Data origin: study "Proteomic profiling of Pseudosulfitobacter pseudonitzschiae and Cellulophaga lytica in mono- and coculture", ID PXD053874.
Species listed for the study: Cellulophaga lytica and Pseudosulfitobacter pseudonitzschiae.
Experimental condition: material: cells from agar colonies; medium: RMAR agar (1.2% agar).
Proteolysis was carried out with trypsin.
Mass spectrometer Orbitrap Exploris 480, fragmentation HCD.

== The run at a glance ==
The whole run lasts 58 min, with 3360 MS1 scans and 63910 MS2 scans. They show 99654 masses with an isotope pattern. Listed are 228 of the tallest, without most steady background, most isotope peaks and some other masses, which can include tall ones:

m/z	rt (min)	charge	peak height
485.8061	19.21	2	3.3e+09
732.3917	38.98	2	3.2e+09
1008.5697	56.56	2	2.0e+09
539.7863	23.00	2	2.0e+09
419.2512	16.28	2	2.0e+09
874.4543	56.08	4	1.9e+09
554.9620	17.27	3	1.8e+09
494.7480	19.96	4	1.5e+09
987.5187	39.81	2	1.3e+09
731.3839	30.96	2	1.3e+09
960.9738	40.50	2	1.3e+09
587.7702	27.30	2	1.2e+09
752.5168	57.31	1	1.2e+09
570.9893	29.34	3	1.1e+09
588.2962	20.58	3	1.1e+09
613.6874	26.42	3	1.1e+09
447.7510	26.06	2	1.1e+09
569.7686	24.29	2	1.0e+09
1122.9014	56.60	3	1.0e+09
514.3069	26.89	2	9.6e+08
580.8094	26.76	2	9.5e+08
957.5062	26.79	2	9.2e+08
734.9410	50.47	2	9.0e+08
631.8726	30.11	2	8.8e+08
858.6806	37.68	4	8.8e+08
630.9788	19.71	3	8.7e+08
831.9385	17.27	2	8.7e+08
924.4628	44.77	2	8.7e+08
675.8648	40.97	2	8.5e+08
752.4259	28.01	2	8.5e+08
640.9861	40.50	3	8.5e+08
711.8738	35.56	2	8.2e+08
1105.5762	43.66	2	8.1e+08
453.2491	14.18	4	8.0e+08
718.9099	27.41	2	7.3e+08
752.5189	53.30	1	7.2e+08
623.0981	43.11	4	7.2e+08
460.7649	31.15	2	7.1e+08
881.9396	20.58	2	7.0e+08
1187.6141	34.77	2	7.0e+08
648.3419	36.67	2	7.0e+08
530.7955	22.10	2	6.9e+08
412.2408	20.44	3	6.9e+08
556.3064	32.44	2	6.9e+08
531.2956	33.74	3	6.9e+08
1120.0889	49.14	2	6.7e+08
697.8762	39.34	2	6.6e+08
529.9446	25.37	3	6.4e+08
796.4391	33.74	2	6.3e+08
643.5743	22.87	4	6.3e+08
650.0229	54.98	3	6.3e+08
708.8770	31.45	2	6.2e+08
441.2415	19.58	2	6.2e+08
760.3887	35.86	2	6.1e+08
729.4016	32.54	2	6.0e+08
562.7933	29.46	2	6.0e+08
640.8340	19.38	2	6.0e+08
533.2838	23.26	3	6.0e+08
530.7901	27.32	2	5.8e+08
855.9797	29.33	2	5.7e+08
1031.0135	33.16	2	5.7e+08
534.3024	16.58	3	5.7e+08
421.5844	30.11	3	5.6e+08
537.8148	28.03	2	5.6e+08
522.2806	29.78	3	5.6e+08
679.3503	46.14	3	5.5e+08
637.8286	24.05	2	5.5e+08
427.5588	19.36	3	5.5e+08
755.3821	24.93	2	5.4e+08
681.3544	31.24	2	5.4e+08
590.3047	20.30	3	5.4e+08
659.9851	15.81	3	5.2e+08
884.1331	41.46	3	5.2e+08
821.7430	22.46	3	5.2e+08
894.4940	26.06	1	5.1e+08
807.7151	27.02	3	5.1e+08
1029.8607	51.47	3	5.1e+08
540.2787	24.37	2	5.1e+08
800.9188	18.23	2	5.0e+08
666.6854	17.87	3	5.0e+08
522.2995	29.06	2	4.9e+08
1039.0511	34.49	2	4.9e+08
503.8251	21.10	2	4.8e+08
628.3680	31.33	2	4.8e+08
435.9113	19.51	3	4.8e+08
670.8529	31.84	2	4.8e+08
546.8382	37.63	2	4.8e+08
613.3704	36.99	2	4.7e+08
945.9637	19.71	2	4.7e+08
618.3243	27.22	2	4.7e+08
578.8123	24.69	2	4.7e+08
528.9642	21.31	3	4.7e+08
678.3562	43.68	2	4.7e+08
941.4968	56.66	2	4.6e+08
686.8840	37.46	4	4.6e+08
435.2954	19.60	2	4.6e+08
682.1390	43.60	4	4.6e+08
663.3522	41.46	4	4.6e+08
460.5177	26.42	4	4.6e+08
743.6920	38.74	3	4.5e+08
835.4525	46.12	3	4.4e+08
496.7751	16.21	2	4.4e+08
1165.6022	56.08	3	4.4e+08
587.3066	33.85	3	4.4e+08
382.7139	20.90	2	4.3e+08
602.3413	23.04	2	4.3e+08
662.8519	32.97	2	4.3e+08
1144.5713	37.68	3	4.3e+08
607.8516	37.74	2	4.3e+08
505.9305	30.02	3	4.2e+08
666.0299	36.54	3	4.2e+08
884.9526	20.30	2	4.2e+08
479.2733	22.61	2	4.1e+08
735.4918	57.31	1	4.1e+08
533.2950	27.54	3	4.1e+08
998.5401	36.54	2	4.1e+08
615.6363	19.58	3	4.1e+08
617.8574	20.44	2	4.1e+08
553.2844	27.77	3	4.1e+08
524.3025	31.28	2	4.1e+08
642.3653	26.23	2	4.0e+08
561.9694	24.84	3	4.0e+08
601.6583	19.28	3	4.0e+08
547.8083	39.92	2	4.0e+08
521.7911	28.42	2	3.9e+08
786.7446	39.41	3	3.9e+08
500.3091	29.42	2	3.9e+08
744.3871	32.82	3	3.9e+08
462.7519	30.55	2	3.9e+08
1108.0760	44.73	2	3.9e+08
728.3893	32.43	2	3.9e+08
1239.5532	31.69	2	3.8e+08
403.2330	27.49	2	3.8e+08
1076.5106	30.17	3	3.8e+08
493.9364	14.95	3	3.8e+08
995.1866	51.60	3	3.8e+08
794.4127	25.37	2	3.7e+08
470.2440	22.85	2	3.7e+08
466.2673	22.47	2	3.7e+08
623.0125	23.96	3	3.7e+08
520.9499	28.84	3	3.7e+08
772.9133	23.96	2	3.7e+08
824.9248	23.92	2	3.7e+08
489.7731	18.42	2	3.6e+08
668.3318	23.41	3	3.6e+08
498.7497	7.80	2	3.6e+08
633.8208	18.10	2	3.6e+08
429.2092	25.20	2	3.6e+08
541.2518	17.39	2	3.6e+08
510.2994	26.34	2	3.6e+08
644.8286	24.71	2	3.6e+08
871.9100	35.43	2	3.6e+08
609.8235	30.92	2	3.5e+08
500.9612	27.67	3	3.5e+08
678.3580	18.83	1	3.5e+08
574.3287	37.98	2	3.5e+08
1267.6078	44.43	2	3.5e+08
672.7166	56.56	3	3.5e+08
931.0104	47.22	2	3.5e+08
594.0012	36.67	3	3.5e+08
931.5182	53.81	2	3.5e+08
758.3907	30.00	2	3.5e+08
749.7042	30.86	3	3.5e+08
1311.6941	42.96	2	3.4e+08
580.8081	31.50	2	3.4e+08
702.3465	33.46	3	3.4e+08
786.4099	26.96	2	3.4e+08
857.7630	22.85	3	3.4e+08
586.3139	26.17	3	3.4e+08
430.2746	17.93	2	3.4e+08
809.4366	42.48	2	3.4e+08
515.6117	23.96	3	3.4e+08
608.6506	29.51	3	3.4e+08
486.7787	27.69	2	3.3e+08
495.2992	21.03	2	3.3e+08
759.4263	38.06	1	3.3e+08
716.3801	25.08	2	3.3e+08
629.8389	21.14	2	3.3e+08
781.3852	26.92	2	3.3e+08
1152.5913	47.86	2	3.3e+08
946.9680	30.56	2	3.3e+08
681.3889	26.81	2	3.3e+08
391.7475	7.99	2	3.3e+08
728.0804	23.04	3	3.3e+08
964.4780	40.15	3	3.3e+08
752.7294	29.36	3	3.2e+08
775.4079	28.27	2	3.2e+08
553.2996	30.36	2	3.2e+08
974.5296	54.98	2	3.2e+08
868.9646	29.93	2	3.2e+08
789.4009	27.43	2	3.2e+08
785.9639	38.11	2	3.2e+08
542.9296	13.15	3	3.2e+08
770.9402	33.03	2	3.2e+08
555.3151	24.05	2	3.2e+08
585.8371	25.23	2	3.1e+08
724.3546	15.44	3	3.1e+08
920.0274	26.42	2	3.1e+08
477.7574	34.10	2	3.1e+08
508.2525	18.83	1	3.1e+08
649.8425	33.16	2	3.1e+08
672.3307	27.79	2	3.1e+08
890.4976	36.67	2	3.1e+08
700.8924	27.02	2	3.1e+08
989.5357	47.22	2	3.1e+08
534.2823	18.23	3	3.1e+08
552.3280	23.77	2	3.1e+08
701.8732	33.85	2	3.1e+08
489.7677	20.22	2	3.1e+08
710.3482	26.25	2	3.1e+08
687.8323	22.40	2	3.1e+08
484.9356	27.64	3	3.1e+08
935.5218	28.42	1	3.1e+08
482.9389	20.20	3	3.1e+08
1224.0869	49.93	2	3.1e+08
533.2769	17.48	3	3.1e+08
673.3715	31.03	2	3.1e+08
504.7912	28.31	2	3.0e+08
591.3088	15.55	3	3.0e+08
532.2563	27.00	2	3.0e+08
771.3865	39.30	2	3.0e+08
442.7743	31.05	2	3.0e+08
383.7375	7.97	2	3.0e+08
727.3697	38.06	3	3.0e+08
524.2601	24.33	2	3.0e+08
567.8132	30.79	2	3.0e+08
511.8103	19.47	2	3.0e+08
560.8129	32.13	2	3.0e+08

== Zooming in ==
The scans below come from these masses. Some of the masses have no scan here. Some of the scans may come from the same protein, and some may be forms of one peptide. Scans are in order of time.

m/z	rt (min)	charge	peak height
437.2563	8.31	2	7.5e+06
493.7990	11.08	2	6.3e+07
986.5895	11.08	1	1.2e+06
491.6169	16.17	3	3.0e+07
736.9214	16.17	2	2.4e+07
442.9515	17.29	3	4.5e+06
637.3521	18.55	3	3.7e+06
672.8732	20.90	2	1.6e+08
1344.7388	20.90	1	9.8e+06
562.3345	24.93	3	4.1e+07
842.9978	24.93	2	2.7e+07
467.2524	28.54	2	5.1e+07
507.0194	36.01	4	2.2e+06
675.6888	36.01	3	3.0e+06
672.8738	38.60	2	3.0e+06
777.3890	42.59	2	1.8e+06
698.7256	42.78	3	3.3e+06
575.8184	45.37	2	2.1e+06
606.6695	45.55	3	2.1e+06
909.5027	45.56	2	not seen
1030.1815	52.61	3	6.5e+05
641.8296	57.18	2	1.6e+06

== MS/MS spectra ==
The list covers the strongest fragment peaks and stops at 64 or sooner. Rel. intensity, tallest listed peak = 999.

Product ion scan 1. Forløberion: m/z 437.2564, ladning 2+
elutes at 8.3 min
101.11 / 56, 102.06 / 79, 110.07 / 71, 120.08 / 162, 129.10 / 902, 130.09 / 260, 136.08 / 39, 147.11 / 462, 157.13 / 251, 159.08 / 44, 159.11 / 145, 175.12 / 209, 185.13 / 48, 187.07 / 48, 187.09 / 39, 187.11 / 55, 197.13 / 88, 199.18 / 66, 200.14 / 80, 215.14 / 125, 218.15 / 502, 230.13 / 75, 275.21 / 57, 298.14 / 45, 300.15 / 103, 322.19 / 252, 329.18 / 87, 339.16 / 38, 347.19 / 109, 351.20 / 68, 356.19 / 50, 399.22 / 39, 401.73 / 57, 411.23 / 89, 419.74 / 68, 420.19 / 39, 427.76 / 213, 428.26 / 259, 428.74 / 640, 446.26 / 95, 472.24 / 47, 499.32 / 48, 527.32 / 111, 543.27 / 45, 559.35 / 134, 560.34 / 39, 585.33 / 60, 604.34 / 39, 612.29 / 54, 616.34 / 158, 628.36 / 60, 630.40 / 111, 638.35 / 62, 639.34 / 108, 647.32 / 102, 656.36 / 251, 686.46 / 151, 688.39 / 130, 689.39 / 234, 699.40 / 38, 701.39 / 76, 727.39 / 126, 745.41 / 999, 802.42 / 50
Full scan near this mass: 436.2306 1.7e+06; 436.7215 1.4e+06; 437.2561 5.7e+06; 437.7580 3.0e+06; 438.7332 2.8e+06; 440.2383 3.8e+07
Interpreted peaks: [(147.11, "y1"), (218.15, "y2"), (347.19, "y3"), (446.26, "y4"), (559.35, "y5"), (688.39, "y6"), (745.41, "y7"), (428.26, "b4"), (527.32, "b5"), (656.36, "b6"), (727.39, "b7"), (129.10, "y1-H2O"), (130.09, "y1-NH3"), (200.14, "y2-H2O"), (329.18, "y3-H2O"), (298.14, "b3-NH3"), (411.23, "b4-NH3"), (638.35, "b6-H2O"), (639.34, "b6-NH3"), (101.11, "a1"), (499.32, "a5"), (428.74, "parent-NH3 2+"), (159.08, "internal GE-CO"), (187.07, "internal GE"), (300.15, "internal GEL"), (399.22, "internal GELV"), (102.06, "E immonium")]
Interpretation: KGELVEAK, 99%
Source protein: DUF1573 domain-containing protein (Celly_0580, F0RAM2)

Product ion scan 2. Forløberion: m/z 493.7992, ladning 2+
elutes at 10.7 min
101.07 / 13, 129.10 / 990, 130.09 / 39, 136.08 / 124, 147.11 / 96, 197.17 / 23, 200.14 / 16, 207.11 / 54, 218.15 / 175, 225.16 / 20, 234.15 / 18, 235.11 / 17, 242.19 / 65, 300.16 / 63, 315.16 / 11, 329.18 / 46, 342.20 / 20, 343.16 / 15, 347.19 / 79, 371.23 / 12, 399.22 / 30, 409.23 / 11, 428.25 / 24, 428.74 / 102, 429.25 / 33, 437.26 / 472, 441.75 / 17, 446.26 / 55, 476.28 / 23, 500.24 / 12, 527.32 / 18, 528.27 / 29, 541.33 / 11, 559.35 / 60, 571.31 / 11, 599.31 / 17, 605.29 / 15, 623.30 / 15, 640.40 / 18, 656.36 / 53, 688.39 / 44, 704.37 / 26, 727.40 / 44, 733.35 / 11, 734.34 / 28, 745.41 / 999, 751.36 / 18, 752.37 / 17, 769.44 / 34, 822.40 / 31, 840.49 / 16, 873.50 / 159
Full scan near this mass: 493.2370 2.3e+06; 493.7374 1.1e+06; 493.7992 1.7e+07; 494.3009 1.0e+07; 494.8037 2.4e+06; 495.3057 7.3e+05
Compared with scan 1, the neutral mass is about 113.09 Da heavier. Shared peaks include scan 1's y1, y2, y3, y4, y5, y6 and y7. Shifted by that mass: that scan's b4 to 541.33 (b5 here), b5 to 640.40 (b6 here), b6 to 769.44 (b7 here), b7 to 840.49 (b8 here).
Interpreted peaks: [(147.11, "y1"), (218.15, "y2"), (347.19, "y3"), (446.26, "y4"), (559.35, "y5"), (688.39, "y6"), (745.41, "y7"), (873.50, "y8"), (437.26, "y8 2+"), (242.19, "b2"), (428.25, "b4"), (541.33, "b5"), (640.40, "b6"), (769.44, "b7"), (840.49, "b8"), (129.10, "y1-H2O"), (130.09, "y1-NH3"), (200.14, "y2-H2O"), (329.18, "y3-H2O"), (727.40, "y7-H2O"), (428.74, "y8-NH3 2+"), (225.16, "b2-NH3"), (300.16, "internal GEL"), (315.16, "internal KGE"), (342.20, "internal ELV"), (399.22, "internal GELV")]
Interpretation: IKGELVEAK, 99%
Source protein: DUF1573 domain-containing protein (Celly_0580, F0RAM2)

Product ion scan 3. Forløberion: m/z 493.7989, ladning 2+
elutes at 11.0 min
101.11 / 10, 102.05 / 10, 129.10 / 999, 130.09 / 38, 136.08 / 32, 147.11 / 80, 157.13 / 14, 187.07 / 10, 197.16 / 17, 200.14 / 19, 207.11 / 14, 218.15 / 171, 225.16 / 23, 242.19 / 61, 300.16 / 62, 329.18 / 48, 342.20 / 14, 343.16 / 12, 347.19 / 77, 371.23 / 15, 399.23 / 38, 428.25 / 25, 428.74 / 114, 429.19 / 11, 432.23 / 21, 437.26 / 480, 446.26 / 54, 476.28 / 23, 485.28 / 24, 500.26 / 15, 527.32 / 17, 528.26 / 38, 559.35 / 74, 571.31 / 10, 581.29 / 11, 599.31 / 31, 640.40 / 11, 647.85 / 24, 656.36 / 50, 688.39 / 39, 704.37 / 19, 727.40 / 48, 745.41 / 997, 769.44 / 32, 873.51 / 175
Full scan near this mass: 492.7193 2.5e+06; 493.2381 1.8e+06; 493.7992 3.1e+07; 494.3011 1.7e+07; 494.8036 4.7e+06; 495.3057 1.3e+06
Same precursor as scan 2 and at about the same time. Shared peaks include that scan's y2, y3, y4, y5, y6, y7, y8 and y8 2+.
Interpreted peaks: [(147.11, "y1"), (218.15, "y2"), (347.19, "y3"), (446.26, "y4"), (559.35, "y5"), (688.39, "y6"), (745.41, "y7"), (873.51, "y8"), (437.26, "y8 2+"), (242.19, "b2"), (428.25, "b4"), (640.40, "b6"), (769.44, "b7"), (129.10, "y1-H2O"), (130.09, "y1-NH3"), (200.14, "y2-H2O"), (329.18, "y3-H2O"), (727.40, "y7-H2O"), (428.74, "y8-NH3 2+"), (225.16, "b2-NH3"), (485.28, "parent-NH3 2+"), (187.07, "internal GE"), (300.16, "internal GEL"), (342.20, "internal ELV"), (399.23, "internal GELV"), (101.11, "K immonium"), (102.05, "E immonium")]
Interpretation: IKGELVEAK, 99%
Source protein: DUF1573 domain-containing protein (Celly_0580, F0RAM2)

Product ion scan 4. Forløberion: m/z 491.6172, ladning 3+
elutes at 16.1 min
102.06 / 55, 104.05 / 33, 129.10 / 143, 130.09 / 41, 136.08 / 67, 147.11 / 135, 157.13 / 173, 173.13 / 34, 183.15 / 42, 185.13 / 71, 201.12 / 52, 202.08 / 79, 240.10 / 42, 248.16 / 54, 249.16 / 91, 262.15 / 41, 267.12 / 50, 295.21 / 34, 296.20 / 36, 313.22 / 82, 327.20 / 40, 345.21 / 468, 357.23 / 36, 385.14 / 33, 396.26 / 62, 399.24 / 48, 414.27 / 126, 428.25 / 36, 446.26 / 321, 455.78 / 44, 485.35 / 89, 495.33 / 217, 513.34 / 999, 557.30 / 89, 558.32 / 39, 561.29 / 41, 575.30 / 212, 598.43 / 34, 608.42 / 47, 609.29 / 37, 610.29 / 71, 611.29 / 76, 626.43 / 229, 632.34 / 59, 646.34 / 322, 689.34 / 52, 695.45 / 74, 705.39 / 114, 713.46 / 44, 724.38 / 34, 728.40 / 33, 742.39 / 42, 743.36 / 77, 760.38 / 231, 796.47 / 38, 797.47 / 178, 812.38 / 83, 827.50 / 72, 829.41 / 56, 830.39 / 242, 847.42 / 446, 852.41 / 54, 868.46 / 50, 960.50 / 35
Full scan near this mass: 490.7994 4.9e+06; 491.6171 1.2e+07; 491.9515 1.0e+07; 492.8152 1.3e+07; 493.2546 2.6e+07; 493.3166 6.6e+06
Interpreted peaks: [(147.11, "y1"), (248.16, "y2"), (345.21, "y3"), (446.26, "y4"), (575.30, "y5"), (646.34, "y6"), (760.38, "y7"), (847.42, "y8"), (960.50, "y9"), (313.22, "b3"), (414.27, "b4"), (513.34, "b5"), (626.43, "b6"), (713.46, "b7"), (357.23, "b7 2+"), (827.50, "b8"), (129.10, "y1-H2O"), (130.09, "y1-NH3"), (327.20, "y3-H2O"), (428.25, "y4-H2O"), (557.30, "y5-H2O"), (743.36, "y7-NH3"), (829.41, "y8-H2O"), (830.39, "y8-NH3"), (295.21, "b3-H2O"), (296.20, "b3-NH3"), (396.26, "b4-H2O"), (495.33, "b5-H2O"), (608.42, "b6-H2O"), (695.45, "b7-H2O"), (485.35, "a5"), (598.43, "a6"), (157.13, "internal AI-CO"), (173.13, "internal TV-CO"), (185.13, "internal AI"), (201.12, "internal TV"), (202.08, "internal SN"), (102.06, "E immonium")]
Interpretation: KAITVISNAETPTK, 99%
Source protein: DUF1573 domain-containing protein (Celly_0580, F0RAM2)

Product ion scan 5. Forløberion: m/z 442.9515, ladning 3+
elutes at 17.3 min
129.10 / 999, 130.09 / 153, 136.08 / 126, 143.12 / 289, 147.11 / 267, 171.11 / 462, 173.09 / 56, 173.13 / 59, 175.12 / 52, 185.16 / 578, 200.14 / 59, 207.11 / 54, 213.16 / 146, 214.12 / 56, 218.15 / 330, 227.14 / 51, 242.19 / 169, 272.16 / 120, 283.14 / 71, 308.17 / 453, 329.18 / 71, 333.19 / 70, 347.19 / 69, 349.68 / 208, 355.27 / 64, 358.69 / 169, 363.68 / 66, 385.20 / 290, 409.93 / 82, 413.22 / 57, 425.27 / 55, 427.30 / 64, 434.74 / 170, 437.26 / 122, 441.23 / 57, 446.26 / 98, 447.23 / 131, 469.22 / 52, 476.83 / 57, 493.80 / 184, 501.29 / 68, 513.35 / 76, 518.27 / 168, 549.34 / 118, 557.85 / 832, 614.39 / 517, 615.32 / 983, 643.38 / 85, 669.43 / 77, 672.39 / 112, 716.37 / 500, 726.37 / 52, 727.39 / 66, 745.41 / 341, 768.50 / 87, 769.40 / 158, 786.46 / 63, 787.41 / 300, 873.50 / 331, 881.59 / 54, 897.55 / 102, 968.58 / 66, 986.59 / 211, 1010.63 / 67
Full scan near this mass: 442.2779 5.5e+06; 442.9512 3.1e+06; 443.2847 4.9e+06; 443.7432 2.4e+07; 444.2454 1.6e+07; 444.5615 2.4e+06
Against scan 2, the neutral mass is about 340.25 Da heavier. The peaks in common include scan 2's y1, y2, y3, y4, y7, y8 and y8 2+. Shifted by that mass: scan 2's b4 to 768.50 (b7 here), b5 to 881.59 (b8 here).
Interpreted peaks: [(147.11, "y1"), (218.15, "y2"), (347.19, "y3"), (446.26, "y4"), (745.41, "y7"), (873.50, "y8"), (437.26, "y8 2+"), (986.59, "y9"), (493.80, "y9 2+"), (557.85, "y10 2+"), (614.39, "y11 2+"), (409.93, "y11 3+"), (213.16, "b2"), (768.50, "b7"), (881.59, "b8"), (129.10, "y1-H2O"), (130.09, "y1-NH3"), (200.14, "y2-H2O"), (329.18, "y3-H2O"), (727.39, "y7-H2O"), (968.58, "y9-H2O"), (549.34, "y10-NH3 2+"), (185.16, "a2"), (355.27, "internal LKI"), (427.30, "internal KIKG")]
Interpretation: VLKIKGELVEAK, 99%
Source protein: DUF1573 domain-containing protein (Celly_0580, F0RAM2)
Looks chimeric with: VATPANWK/2 at m/z 443.74, with b2 171.11, b3 272.16, y2 333.19, y3 447.23, y4 518.27, y5 615.32, y6 716.37, y7 787.41

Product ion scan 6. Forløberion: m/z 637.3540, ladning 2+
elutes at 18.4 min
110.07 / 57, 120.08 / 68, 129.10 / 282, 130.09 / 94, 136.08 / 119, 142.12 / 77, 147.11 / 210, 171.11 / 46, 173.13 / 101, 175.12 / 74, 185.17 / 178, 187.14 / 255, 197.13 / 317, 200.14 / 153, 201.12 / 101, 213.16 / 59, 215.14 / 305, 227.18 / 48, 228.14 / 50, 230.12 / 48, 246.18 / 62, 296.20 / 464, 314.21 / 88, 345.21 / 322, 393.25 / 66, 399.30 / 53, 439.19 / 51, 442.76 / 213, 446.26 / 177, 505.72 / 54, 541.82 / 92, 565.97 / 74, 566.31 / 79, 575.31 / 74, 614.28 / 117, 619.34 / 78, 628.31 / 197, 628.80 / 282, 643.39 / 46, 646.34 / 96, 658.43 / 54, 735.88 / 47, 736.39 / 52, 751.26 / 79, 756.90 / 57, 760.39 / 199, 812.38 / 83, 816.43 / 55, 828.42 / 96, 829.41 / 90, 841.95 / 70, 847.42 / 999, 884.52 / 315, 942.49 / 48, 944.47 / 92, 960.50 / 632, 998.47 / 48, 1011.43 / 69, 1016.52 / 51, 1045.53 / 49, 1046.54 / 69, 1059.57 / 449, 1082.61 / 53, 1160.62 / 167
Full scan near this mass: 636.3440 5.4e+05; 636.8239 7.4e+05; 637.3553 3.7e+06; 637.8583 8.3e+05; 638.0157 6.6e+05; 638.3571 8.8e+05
Against scan 4, this peptide measures about 199.14 Da lighter. Shared peaks include that scan's y1, y3, y4, y5, y6, y7, y8 and y9. Moved by the same mass: scan 4's b4 to 215.14 (b2 here), b5 to 314.21 (b3 here).
Interpreted peaks: [(147.11, "y1"), (345.21, "y3"), (446.26, "y4"), (575.31, "y5"), (646.34, "y6"), (760.39, "y7"), (847.42, "y8"), (960.50, "y9"), (1059.57, "y10"), (1160.62, "y11"), (215.14, "b2"), (314.21, "b3"), (129.10, "y1-H2O"), (130.09, "y1-NH3"), (829.41, "y8-H2O"), (942.49, "y9-H2O"), (197.13, "b2-H2O"), (296.20, "b3-H2O"), (187.14, "a2"), (173.13, "internal TV-CO"), (185.17, "internal VI-CO"), (201.12, "internal TV"), (213.16, "internal VI")]
Interpretation: ITVISNAETPTK, 99%
Source protein: DUF1573 domain-containing protein (Celly_0580, F0RAM2)

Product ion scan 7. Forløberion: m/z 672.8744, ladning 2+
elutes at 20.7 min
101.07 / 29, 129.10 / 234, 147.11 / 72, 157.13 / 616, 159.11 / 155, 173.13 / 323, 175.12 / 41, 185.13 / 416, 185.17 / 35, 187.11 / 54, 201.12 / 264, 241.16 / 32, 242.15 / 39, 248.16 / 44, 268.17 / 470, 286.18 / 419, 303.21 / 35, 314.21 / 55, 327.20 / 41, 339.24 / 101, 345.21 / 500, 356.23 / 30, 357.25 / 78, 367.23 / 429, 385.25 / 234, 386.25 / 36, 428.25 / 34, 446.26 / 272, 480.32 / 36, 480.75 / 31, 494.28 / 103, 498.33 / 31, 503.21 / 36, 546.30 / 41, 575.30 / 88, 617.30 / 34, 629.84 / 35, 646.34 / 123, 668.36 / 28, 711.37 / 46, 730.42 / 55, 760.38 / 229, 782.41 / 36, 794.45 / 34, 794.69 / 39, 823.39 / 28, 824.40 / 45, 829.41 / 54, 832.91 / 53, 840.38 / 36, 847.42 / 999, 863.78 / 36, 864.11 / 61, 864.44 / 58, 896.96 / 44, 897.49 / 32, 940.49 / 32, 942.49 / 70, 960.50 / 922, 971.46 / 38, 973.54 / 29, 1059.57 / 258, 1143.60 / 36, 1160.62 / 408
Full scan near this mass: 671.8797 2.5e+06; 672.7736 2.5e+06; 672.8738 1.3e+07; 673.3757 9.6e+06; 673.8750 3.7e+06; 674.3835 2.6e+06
Against scan 6, the neutral mass is about 71.04 Da heavier. The peaks in common include that scan's y4, y5, y6, y7, y8, y9, y10 and y11. Shifted by that mass: that scan's b2 to 286.18 (b3 here), b3 to 385.25 (b4 here).
Interpreted peaks: [(147.11, "y1"), (248.16, "y2"), (345.21, "y3"), (446.26, "y4"), (575.30, "y5"), (646.34, "y6"), (760.38, "y7"), (847.42, "y8"), (960.50, "y9"), (480.75, "y9 2+"), (1059.57, "y10"), (1160.62, "y11"), (185.13, "b2"), (286.18, "b3"), (385.25, "b4"), (498.33, "b5"), (129.10, "y1-H2O"), (327.20, "y3-H2O"), (428.25, "y4-H2O"), (829.41, "y8-H2O"), (942.49, "y9-H2O"), (1143.60, "y11-NH3"), (268.17, "b3-H2O"), (367.23, "b4-H2O"), (480.32, "b5-H2O"), (157.13, "a2"), (357.25, "a4"), (173.13, "internal TV-CO"), (201.12, "internal TV"), (314.21, "internal ITV")]
Interpretation: AITVISNAETPTK, 99%
Source protein: DUF1573 domain-containing protein (Celly_0580, F0RAM2)

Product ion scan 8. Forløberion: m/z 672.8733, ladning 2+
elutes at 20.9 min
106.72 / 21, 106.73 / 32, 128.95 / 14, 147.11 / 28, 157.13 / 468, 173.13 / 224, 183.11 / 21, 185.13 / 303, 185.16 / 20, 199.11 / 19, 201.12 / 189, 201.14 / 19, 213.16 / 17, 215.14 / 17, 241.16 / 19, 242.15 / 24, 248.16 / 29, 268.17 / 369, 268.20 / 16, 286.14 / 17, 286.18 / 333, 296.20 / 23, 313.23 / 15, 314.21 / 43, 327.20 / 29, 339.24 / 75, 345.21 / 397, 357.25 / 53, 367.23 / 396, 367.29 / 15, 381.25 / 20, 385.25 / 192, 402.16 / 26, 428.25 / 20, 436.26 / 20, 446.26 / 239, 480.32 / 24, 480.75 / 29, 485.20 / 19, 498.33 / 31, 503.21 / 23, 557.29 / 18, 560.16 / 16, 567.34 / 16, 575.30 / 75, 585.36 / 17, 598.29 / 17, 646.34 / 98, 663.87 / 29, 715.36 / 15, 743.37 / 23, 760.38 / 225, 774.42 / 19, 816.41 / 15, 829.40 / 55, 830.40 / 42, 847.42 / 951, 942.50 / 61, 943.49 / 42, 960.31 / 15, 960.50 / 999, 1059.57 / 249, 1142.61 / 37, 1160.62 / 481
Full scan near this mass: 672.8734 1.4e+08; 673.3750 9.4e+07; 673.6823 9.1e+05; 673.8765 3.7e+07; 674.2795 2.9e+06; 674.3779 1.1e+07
Same precursor as scan 7 and at about the same time. The peaks in common include that scan's y5, y6, y7, y8, y9, y9 2+, y10 and y11.
Interpreted peaks: [(147.11, "y1"), (248.16, "y2"), (345.21, "y3"), (446.26, "y4"), (575.30, "y5"), (646.34, "y6"), (760.38, "y7"), (847.42, "y8"), (960.50, "y9"), (480.75, "y9 2+"), (1059.57, "y10"), (1160.62, "y11"), (185.13, "b2"), (286.18, "b3"), (385.25, "b4"), (498.33, "b5"), (585.36, "b6"), (327.20, "y3-H2O"), (428.25, "y4-H2O"), (557.29, "y5-H2O"), (829.40, "y8-H2O"), (830.40, "y8-NH3"), (942.50, "y9-H2O"), (1142.61, "y11-H2O"), (268.17, "b3-H2O"), (367.23, "b4-H2O"), (480.32, "b5-H2O"), (567.34, "b6-H2O"), (157.13, "a2"), (357.25, "a4"), (663.87, "parent-H2O 2+"), (173.13, "internal TV-CO"), (183.11, "internal TV-H2O"), (185.16, "internal VI-CO"), (199.11, "internal TP"), (201.12, "internal TV"), (213.16, "internal VI"), (215.14, "internal IT"), (296.20, "internal ITV-H2O"), (314.21, "internal ITV"), (402.16, "internal SNAE")]
Interpretation: AITVISNAETPTK, 99%
Source protein: DUF1573 domain-containing protein (Celly_0580, F0RAM2)

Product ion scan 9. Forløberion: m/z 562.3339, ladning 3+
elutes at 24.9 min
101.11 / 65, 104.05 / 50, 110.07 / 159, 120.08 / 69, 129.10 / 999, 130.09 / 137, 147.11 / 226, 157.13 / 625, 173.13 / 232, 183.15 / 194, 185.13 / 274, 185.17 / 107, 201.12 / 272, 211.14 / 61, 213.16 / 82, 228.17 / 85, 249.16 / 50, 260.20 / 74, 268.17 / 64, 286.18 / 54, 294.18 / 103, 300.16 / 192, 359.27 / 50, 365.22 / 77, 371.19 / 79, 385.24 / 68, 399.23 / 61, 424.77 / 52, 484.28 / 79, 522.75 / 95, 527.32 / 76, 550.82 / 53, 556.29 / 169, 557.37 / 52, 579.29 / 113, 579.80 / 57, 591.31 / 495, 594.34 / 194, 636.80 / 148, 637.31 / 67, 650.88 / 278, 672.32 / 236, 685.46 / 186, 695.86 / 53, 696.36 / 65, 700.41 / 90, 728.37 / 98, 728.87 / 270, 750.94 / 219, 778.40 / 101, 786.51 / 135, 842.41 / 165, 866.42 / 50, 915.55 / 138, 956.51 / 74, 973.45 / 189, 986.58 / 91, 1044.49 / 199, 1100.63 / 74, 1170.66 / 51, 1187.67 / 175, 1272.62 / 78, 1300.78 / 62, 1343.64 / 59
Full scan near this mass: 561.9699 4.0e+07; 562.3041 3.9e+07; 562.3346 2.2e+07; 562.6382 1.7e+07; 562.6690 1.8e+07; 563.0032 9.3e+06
Compared with scan 7, the neutral mass is about 340.25 Da heavier. Shared peaks include that scan's b2, b3, b4 and y1. Shifted by that mass: scan 7's y3 to 685.46 (y6 here), y4 to 786.51 (y7 here), y5 to 915.55 (y8 here), y6 to 986.58 (y9 here), y7 to 1100.63 (y10 here).
Interpreted peaks: [(147.11, "y1"), (260.20, "y2"), (359.27, "y3"), (685.46, "y6"), (786.51, "y7"), (915.55, "y8"), (986.58, "y9"), (1100.63, "y10"), (550.82, "y10 2+"), (1187.67, "y11"), (594.34, "y11 2+"), (650.88, "y12 2+"), (700.41, "y13 2+"), (750.94, "y14 2+"), (185.13, "b2"), (286.18, "b3"), (385.24, "b4"), (129.10, "y1-H2O"), (130.09, "y1-NH3"), (268.17, "b3-H2O"), (157.13, "a2"), (300.16, "internal TPT"), (101.11, "K immonium")]
Interpretation: AITVISNAETPTKVLK, 99%
Source protein: DUF1573 domain-containing protein (Celly_0580, F0RAM2)
Looks chimeric with: KVLADLAMNHPEAFK/3 at m/z 561.97, with b2 228.17, y2 294.18, y3 365.22, b5 527.32, y5 591.31, y6 728.37, y7 842.41, y8 973.45, y9 1044.49, y12 1343.64

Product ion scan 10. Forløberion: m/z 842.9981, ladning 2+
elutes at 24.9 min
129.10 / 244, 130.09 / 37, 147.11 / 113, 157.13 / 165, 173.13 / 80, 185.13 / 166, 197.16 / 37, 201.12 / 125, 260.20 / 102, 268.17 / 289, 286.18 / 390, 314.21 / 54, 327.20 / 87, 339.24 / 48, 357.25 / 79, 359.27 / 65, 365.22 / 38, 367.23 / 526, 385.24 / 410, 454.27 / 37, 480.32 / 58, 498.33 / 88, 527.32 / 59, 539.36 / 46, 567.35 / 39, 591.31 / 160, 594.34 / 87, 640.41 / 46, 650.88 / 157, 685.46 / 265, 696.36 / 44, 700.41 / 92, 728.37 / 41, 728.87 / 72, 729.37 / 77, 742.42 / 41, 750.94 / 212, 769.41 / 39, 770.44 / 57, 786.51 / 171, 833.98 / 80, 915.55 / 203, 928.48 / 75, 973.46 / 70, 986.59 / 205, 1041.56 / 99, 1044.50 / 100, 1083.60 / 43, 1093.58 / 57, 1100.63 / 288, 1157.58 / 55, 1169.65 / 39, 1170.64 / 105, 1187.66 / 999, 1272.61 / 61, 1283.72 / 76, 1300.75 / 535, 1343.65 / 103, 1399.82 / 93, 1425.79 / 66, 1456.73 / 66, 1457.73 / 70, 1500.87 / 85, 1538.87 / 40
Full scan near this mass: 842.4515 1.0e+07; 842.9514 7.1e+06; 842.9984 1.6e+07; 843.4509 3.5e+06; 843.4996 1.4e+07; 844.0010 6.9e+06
The same neutral mass as scan 9, in a different charge state and at about the same time. The peaks in common include scan 9's y8, y9, y10, y11, y11 2+, y12 2+, y13 2+ and y14 2+.
Interpreted peaks: [(147.11, "y1"), (260.20, "y2"), (359.27, "y3"), (685.46, "y6"), (786.51, "y7"), (915.55, "y8"), (986.59, "y9"), (1100.63, "y10"), (1187.66, "y11"), (594.34, "y11 2+"), (1300.75, "y12"), (650.88, "y12 2+"), (1399.82, "y13"), (700.41, "y13 2+"), (1500.87, "y14"), (750.94, "y14 2+"), (185.13, "b2"), (286.18, "b3"), (385.24, "b4"), (498.33, "b5"), (770.44, "b8"), (1425.79, "b14"), (1538.87, "b15"), (129.10, "y1-H2O"), (130.09, "y1-NH3"), (1083.60, "y10-NH3"), (1169.65, "y11-H2O"), (1170.64, "y11-NH3"), (1283.72, "y12-NH3"), (742.42, "y14-NH3 2+"), (268.17, "b3-H2O"), (367.23, "b4-H2O"), (480.32, "b5-H2O"), (567.35, "b6-H2O"), (157.13, "a2"), (357.25, "a4"), (173.13, "internal TV-CO"), (201.12, "internal TV"), (314.21, "internal ITV"), (327.20, "internal PTK"), (539.36, "internal PTKVL")]
Interpretation: AITVISNAETPTKVLK, 99%
Source protein: DUF1573 domain-containing protein (Celly_0580, F0RAM2)
Looks chimeric with: KVLADLAMNHPEAFK/2 at m/z 842.45, with y3 365.22, b5 527.32, y5 591.31, y6 728.37, y8 973.46, y9 1044.50, b10 1093.58, y10 1157.58, y11 1272.61, y12 1343.65, y13 1456.73

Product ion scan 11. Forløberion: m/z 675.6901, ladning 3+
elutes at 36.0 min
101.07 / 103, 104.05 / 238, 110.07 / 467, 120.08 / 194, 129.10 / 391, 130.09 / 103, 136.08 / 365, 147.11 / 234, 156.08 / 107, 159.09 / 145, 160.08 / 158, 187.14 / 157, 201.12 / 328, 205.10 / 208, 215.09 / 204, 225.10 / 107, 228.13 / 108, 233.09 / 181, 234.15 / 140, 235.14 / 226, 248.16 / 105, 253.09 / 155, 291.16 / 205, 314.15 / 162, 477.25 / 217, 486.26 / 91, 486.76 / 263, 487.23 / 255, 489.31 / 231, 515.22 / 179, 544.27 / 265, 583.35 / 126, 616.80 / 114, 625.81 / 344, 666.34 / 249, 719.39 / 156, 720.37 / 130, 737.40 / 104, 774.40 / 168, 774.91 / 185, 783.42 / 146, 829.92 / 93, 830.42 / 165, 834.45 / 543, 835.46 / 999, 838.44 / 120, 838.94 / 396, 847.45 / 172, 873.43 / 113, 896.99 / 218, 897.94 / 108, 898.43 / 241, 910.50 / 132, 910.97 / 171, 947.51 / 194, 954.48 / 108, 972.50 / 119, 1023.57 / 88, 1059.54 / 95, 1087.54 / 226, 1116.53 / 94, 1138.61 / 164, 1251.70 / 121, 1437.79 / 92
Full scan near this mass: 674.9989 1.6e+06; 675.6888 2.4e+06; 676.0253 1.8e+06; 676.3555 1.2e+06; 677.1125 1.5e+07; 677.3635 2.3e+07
Interpreted peaks: [(147.11, "y1"), (910.50, "y7"), (1138.61, "y9"), (1251.70, "y10"), (1437.79, "y11"), (719.39, "y11 2+"), (783.42, "y12 2+"), (847.45, "y13 2+"), (896.99, "y14 2+"), (947.51, "y15 2+"), (233.09, "b2"), (129.10, "y1-H2O"), (130.09, "y1-NH3"), (774.91, "y12-NH3 2+"), (838.44, "y13-H2O 2+"), (838.94, "y13-NH3 2+"), (215.09, "b2-H2O"), (314.15, "b3-H2O"), (205.10, "a2"), (101.07, "Q immonium"), (104.05, "M immonium"), (136.08, "Y immonium"), (159.09, "W immonium")]
Interpretation: MTVQQWIDLYEKNTKK, 99%
Source protein: YdhG-like domain-containing protein (Celly_1756, F0RBF8)

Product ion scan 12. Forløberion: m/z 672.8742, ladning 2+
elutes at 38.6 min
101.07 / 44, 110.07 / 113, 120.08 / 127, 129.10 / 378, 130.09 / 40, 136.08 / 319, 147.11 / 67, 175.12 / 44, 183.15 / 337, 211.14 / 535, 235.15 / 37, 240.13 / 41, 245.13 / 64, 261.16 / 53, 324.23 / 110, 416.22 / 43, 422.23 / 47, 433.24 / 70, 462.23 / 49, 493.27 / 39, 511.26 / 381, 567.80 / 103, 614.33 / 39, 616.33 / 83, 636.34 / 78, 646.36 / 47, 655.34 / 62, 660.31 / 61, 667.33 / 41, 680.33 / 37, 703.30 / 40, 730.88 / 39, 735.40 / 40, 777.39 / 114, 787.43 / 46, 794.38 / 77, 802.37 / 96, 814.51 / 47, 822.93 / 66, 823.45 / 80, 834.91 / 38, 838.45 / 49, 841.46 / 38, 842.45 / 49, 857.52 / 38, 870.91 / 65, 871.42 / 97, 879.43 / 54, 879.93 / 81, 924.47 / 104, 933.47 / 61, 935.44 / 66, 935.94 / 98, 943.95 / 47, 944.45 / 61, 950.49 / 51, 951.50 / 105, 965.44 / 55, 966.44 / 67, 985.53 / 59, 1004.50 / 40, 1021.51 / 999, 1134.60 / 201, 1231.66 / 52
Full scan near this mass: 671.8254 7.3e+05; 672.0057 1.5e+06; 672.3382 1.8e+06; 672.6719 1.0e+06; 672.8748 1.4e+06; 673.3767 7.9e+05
Interpreted peaks: [(147.11, "y1"), (433.24, "y4"), (777.39, "y7"), (924.47, "y8"), (1021.51, "y9"), (511.26, "y9 2+"), (1134.60, "y10"), (567.80, "y10 2+"), (1231.66, "y11"), (616.33, "y11 2+"), (211.14, "b2"), (324.23, "b3"), (129.10, "y1-H2O"), (130.09, "y1-NH3"), (416.22, "y4-NH3"), (1004.50, "y9-NH3"), (183.15, "a2"), (245.13, "internal PF"), (660.31, "internal PFMNVA"), (101.07, "Q immonium"), (120.08, "F immonium")]
Interpretation: LPLPFMNVASQK, 99%
Source protein: YdhG-like domain-containing protein (Celly_1756, F0RBF8)

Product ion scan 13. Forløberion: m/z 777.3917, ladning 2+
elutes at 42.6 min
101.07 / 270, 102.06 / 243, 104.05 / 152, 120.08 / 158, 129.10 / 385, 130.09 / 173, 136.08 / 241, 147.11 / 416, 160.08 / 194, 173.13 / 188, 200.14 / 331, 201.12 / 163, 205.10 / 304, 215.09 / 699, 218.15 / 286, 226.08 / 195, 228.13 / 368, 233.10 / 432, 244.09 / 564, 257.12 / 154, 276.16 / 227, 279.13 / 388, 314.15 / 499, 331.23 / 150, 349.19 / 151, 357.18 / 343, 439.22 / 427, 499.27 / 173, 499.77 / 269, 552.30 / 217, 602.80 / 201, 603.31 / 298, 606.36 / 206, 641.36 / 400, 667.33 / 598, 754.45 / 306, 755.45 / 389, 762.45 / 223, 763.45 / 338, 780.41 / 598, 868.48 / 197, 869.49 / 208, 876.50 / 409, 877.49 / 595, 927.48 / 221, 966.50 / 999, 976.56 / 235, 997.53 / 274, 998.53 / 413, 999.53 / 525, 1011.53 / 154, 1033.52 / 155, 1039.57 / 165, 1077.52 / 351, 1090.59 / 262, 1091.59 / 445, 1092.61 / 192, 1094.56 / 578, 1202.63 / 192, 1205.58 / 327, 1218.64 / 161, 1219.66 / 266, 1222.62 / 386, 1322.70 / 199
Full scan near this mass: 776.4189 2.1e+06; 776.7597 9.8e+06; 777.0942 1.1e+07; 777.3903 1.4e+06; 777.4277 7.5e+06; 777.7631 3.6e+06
Relative to scan 11, this peptide measures about 471.28 Da lighter. Shared peaks include that scan's b2 and y1. Moved by the same mass: scan 11's y7 to 439.22 (y3 here), y9 to 667.33 (y5 here), y10 to 780.41 (y6 here), y11 to 966.50 (y7 here).
Interpreted peaks: [(147.11, "y1"), (276.16, "y2"), (439.22, "y3"), (552.30, "y4"), (667.33, "y5"), (780.41, "y6"), (966.50, "y7"), (1094.56, "y8"), (1222.62, "y9"), (233.10, "b2"), (129.10, "y1-H2O"), (130.09, "y1-NH3"), (1077.52, "y8-NH3"), (1205.58, "y9-NH3"), (602.80, "y9-H2O 2+"), (215.09, "b2-H2O"), (314.15, "b3-H2O"), (205.10, "a2"), (173.13, "internal TV-CO"), (201.12, "internal TV"), (257.12, "internal QQ"), (101.07, "Q immonium"), (102.06, "E immonium"), (104.05, "M immonium"), (136.08, "Y immonium"), (603.31, "y9-H2O 2+ iso1")]
Interpretation: MTVQQWIDLYEK, 99%
Source protein: YdhG-like domain-containing protein (Celly_1756, F0RBF8)
Looks chimeric with: NLKGDLLNELQDVNGVQFLAK/3 at m/z 776.76, with y2 218.15, b2 228.13, y3 331.23, y5 606.36, b6 641.36, b7 754.45, y7 762.45, y8 876.50, b9 997.53, y10 1090.59

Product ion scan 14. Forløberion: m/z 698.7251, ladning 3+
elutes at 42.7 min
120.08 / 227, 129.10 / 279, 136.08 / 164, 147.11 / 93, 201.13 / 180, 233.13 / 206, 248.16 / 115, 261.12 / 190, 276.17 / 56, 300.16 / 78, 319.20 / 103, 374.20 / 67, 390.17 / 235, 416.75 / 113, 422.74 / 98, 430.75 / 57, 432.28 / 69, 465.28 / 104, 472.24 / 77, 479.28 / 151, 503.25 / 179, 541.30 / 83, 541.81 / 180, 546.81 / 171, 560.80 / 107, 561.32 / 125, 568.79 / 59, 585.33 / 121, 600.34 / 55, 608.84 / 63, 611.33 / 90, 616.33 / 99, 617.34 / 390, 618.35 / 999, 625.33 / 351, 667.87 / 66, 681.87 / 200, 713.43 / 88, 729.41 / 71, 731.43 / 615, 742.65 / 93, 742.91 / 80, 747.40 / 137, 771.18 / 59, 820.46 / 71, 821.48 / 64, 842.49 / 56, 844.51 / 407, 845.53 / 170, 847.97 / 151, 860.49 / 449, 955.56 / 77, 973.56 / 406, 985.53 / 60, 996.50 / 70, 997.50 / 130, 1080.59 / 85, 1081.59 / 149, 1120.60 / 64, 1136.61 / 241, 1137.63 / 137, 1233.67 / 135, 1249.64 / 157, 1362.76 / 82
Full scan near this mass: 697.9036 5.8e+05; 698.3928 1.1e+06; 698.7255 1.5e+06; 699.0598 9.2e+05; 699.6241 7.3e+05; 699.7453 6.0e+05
Interpreted peaks: [(147.11, "y1"), (248.16, "y2"), (319.20, "y3"), (432.28, "y4"), (561.32, "y5"), (618.35, "y6"), (731.43, "y7"), (844.51, "y8"), (973.56, "y9"), (1136.61, "y10"), (1233.67, "y11"), (617.34, "y11 2+"), (276.17, "b2"), (747.40, "b6"), (374.20, "b6 2+"), (860.49, "b7"), (430.75, "b7 2+"), (479.28, "b8 2+"), (1120.60, "b9"), (560.80, "b9 2+"), (1249.64, "b10"), (625.33, "b10 2+"), (1362.76, "b11"), (681.87, "b11 2+"), (129.10, "y1-H2O"), (600.34, "y6-H2O"), (713.43, "y7-H2O"), (955.56, "y9-H2O"), (842.49, "b7-H2O"), (616.33, "b10-H2O 2+"), (729.41, "b12-H2O 2+"), (233.13, "internal PY-CO"), (261.12, "internal PY"), (300.16, "internal IGE"), (390.17, "internal PYE"), (472.24, "internal KLDD"), (503.25, "internal IPYE"), (120.08, "F immonium"), (136.08, "Y immonium")]
Interpretation: FKKLDDIPYELIGELATK via the M+1 peak, 99%
Source protein: YdhG-like domain-containing protein (Celly_1756, F0RBF8)

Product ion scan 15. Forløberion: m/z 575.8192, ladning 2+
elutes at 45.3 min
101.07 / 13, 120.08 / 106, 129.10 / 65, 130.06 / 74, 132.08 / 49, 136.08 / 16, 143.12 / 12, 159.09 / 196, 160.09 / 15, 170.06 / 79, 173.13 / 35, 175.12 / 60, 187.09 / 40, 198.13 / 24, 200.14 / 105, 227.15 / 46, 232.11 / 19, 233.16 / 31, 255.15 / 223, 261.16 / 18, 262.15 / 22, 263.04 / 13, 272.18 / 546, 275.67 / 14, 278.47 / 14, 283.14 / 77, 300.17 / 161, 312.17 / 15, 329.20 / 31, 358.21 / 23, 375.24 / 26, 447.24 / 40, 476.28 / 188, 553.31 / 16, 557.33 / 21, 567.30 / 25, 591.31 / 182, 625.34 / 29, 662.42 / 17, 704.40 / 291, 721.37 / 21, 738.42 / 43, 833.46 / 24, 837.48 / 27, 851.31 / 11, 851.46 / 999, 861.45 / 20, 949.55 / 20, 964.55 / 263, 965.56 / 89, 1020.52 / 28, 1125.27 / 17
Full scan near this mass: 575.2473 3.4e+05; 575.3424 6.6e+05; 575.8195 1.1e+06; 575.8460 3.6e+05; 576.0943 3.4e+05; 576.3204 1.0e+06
Interpreted peaks: [(175.12, "y1"), (262.15, "y2"), (375.24, "y3"), (476.28, "y4"), (591.31, "y5"), (704.40, "y6"), (851.46, "y7"), (964.55, "y8"), (300.17, "b2"), (447.24, "b3"), (358.21, "y3-NH3"), (272.18, "a2"), (567.30, "parent-NH3 2+"), (120.08, "F immonium"), (159.09, "W immonium")]
Interpretation: WLFLDTLSR, 99%
Source protein: Uncharacterized protein (Celly_1310, F0RH97)

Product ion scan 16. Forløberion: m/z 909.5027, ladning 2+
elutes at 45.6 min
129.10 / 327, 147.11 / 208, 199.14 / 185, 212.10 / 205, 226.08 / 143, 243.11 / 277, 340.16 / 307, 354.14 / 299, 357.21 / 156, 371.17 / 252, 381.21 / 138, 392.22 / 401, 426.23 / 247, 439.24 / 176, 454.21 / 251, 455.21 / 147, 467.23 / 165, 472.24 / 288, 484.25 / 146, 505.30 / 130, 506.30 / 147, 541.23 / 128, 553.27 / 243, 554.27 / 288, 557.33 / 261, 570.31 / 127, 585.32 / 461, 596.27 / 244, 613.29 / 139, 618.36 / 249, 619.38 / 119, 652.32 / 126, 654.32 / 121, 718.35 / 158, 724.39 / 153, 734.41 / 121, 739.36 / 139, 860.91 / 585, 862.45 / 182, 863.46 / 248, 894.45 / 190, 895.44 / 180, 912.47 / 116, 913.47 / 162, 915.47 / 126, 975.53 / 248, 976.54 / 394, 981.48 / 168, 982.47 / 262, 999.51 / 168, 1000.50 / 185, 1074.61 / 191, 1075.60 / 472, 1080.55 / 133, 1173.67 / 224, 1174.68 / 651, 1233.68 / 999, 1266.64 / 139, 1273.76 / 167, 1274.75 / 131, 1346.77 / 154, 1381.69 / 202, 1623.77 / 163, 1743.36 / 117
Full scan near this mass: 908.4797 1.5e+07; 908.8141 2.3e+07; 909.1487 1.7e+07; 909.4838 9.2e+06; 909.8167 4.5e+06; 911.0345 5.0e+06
Interpreted peaks: [(147.11, "y1"), (618.36, "y6"), (1233.68, "y11"), (1346.77, "y12"), (357.21, "b3"), (472.24, "b4"), (585.32, "b5"), (129.10, "y1-H2O"), (455.21, "b4-NH3"), (557.33, "a5")]
Interpretation: KLDDIPYELIGELATK, 90%
Source protein: YdhG-like domain-containing protein (Celly_1756, F0RBF8)
Looks chimeric with: QNQIEGQLSPNQNVVVIEDLISTGK/3 at m/z 908.48, with b2 243.11, b3 371.17, y4 392.22, b4 484.25, y5 505.30, b5 613.29, y10 1074.61, y11 1173.67

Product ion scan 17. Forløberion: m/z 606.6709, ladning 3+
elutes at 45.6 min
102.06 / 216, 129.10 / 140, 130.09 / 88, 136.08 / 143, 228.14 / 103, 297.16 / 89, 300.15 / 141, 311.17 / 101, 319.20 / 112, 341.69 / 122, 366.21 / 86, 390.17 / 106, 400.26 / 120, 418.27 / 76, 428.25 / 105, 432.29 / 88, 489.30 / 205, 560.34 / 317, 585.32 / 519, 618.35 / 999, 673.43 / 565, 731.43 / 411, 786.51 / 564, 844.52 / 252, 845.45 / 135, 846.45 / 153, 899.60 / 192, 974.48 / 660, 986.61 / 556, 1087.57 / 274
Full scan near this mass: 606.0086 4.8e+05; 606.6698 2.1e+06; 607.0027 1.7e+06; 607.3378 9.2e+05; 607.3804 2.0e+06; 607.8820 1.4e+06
Interpreted peaks: [(319.20, "y3"), (432.29, "y4"), (618.35, "y6"), (731.43, "y7"), (366.21, "y7 2+"), (844.52, "y8"), (585.32, "b5"), (341.69, "b6 2+"), (845.45, "b7"), (974.48, "b8"), (1087.57, "b9"), (129.10, "y1-H2O"), (130.09, "y1-NH3"), (300.15, "internal IGE"), (390.17, "internal PYE"), (102.06, "E immonium"), (136.08, "Y immonium")]
Interpretation: KLDDIPYELIGELATK, 99%
Source protein: YdhG-like domain-containing protein (Celly_1756, F0RBF8)
Looks chimeric with: AGVSLLIAALSAK/2 at m/z 607.38, with b3 228.14, y4 418.27, b5 428.25, y5 489.30, y6 560.34, y7 673.43, y8 786.51

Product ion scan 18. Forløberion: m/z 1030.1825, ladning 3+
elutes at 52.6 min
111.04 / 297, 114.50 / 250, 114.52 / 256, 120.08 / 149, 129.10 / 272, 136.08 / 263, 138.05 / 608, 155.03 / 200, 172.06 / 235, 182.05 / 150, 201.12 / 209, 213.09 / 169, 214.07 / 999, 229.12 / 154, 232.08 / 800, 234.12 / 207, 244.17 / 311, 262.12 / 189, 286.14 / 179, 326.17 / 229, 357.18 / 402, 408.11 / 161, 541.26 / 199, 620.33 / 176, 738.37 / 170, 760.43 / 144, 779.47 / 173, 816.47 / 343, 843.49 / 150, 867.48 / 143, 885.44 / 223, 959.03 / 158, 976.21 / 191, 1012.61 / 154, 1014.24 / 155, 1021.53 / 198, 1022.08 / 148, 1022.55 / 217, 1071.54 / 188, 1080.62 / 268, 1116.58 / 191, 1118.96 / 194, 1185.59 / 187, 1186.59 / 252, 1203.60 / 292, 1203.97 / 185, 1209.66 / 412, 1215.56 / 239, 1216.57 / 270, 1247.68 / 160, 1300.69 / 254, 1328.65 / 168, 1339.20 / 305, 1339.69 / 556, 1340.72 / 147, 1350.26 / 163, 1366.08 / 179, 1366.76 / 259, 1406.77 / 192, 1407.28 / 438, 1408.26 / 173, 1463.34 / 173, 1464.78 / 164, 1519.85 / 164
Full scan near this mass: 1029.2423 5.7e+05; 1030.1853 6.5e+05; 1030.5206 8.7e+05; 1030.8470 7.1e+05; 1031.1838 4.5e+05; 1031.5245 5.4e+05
Interpreted peaks: [(244.17, "y2"), (738.37, "y6"), (885.44, "y7"), (262.12, "b2"), (1116.58, "b10"), (129.10, "y1-H2O"), (234.12, "a2"), (120.08, "F immonium"), (136.08, "Y immonium")]
Interpretation: NFIALYHSGIYADPDLLNWFTTEYPK, 55%; or other, 45%
Source protein: YdhG-like domain-containing protein (Celly_1756, F0RBF8), if the peptide is right

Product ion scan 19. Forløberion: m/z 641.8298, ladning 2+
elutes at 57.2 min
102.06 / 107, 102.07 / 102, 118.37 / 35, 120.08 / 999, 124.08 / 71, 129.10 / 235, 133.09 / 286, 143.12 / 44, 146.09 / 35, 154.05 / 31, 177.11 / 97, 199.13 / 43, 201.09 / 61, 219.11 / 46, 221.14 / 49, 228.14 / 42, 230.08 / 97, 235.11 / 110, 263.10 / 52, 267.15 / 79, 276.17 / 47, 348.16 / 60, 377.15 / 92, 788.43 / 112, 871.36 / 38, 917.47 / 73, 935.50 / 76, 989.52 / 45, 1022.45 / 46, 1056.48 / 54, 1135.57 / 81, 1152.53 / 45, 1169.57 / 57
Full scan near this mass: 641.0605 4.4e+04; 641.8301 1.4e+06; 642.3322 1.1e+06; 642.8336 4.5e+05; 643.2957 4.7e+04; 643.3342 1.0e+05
Interpreted peaks: none
Interpretation: no confident match

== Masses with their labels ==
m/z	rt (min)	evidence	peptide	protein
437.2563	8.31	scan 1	KGELVEAK	DUF1573 domain-containing protein (F0RAM2)
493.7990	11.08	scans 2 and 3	IKGELVEAK	DUF1573 domain-containing protein (F0RAM2)
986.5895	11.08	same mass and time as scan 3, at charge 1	IKGELVEAK	DUF1573 domain-containing protein (F0RAM2)
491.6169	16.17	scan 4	KAITVISNAETPTK	DUF1573 domain-containing protein (F0RAM2)
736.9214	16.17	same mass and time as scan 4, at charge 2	KAITVISNAETPTK	DUF1573 domain-containing protein (F0RAM2)
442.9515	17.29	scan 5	VLKIKGELVEAK	DUF1573 domain-containing protein (F0RAM2)
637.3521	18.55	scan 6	ITVISNAETPTK	DUF1573 domain-containing protein (F0RAM2)
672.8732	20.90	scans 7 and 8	AITVISNAETPTK	DUF1573 domain-containing protein (F0RAM2)
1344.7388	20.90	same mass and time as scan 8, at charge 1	AITVISNAETPTK	DUF1573 domain-containing protein (F0RAM2)
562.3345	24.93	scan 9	AITVISNAETPTKVLK	DUF1573 domain-containing protein (F0RAM2)
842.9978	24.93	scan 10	AITVISNAETPTKVLK	DUF1573 domain-containing protein (F0RAM2)
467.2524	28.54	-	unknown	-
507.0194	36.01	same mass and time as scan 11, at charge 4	MTVQQWIDLYEKNTKK	YdhG-like domain-containing protein (F0RBF8)
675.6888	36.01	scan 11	MTVQQWIDLYEKNTKK	YdhG-like domain-containing protein (F0RBF8)
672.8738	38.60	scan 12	LPLPFMNVASQK	YdhG-like domain-containing protein (F0RBF8)
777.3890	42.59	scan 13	MTVQQWIDLYEK	YdhG-like domain-containing protein (F0RBF8)
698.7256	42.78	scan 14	FKKLDDIPYELIGELATK via the M+1 peak	YdhG-like domain-containing protein (F0RBF8)
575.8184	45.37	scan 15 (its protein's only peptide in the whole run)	WLFLDTLSR	Uncharacterized protein (F0RH97) (rests on one peptide)
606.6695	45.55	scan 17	KLDDIPYELIGELATK	YdhG-like domain-containing protein (F0RBF8)
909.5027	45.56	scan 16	KLDDIPYELIGELATK	YdhG-like domain-containing protein (F0RBF8)
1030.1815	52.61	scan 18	NFIALYHSGIYADPDLLNWFTTEYPK (uncertain)	YdhG-like domain-containing protein (F0RBF8), if the peptide is right
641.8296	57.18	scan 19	unknown	-

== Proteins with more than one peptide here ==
- Scans 1, 2, 3, 4, 5, 6, 7, 8, 9 and 10: 7 peptides of DUF1573 domain-containing protein (Celly_0580, F0RAM2). These scans cover residues 103-128 of its 132 residues.
- Scans 11, 12, 13, 14, 16 and 17: 5 peptides of YdhG-like domain-containing protein (Celly_1756, F0RBF8). These scans cover residues 66-77 and 118-151 of its 151 residues. Scan 18 may belong here too.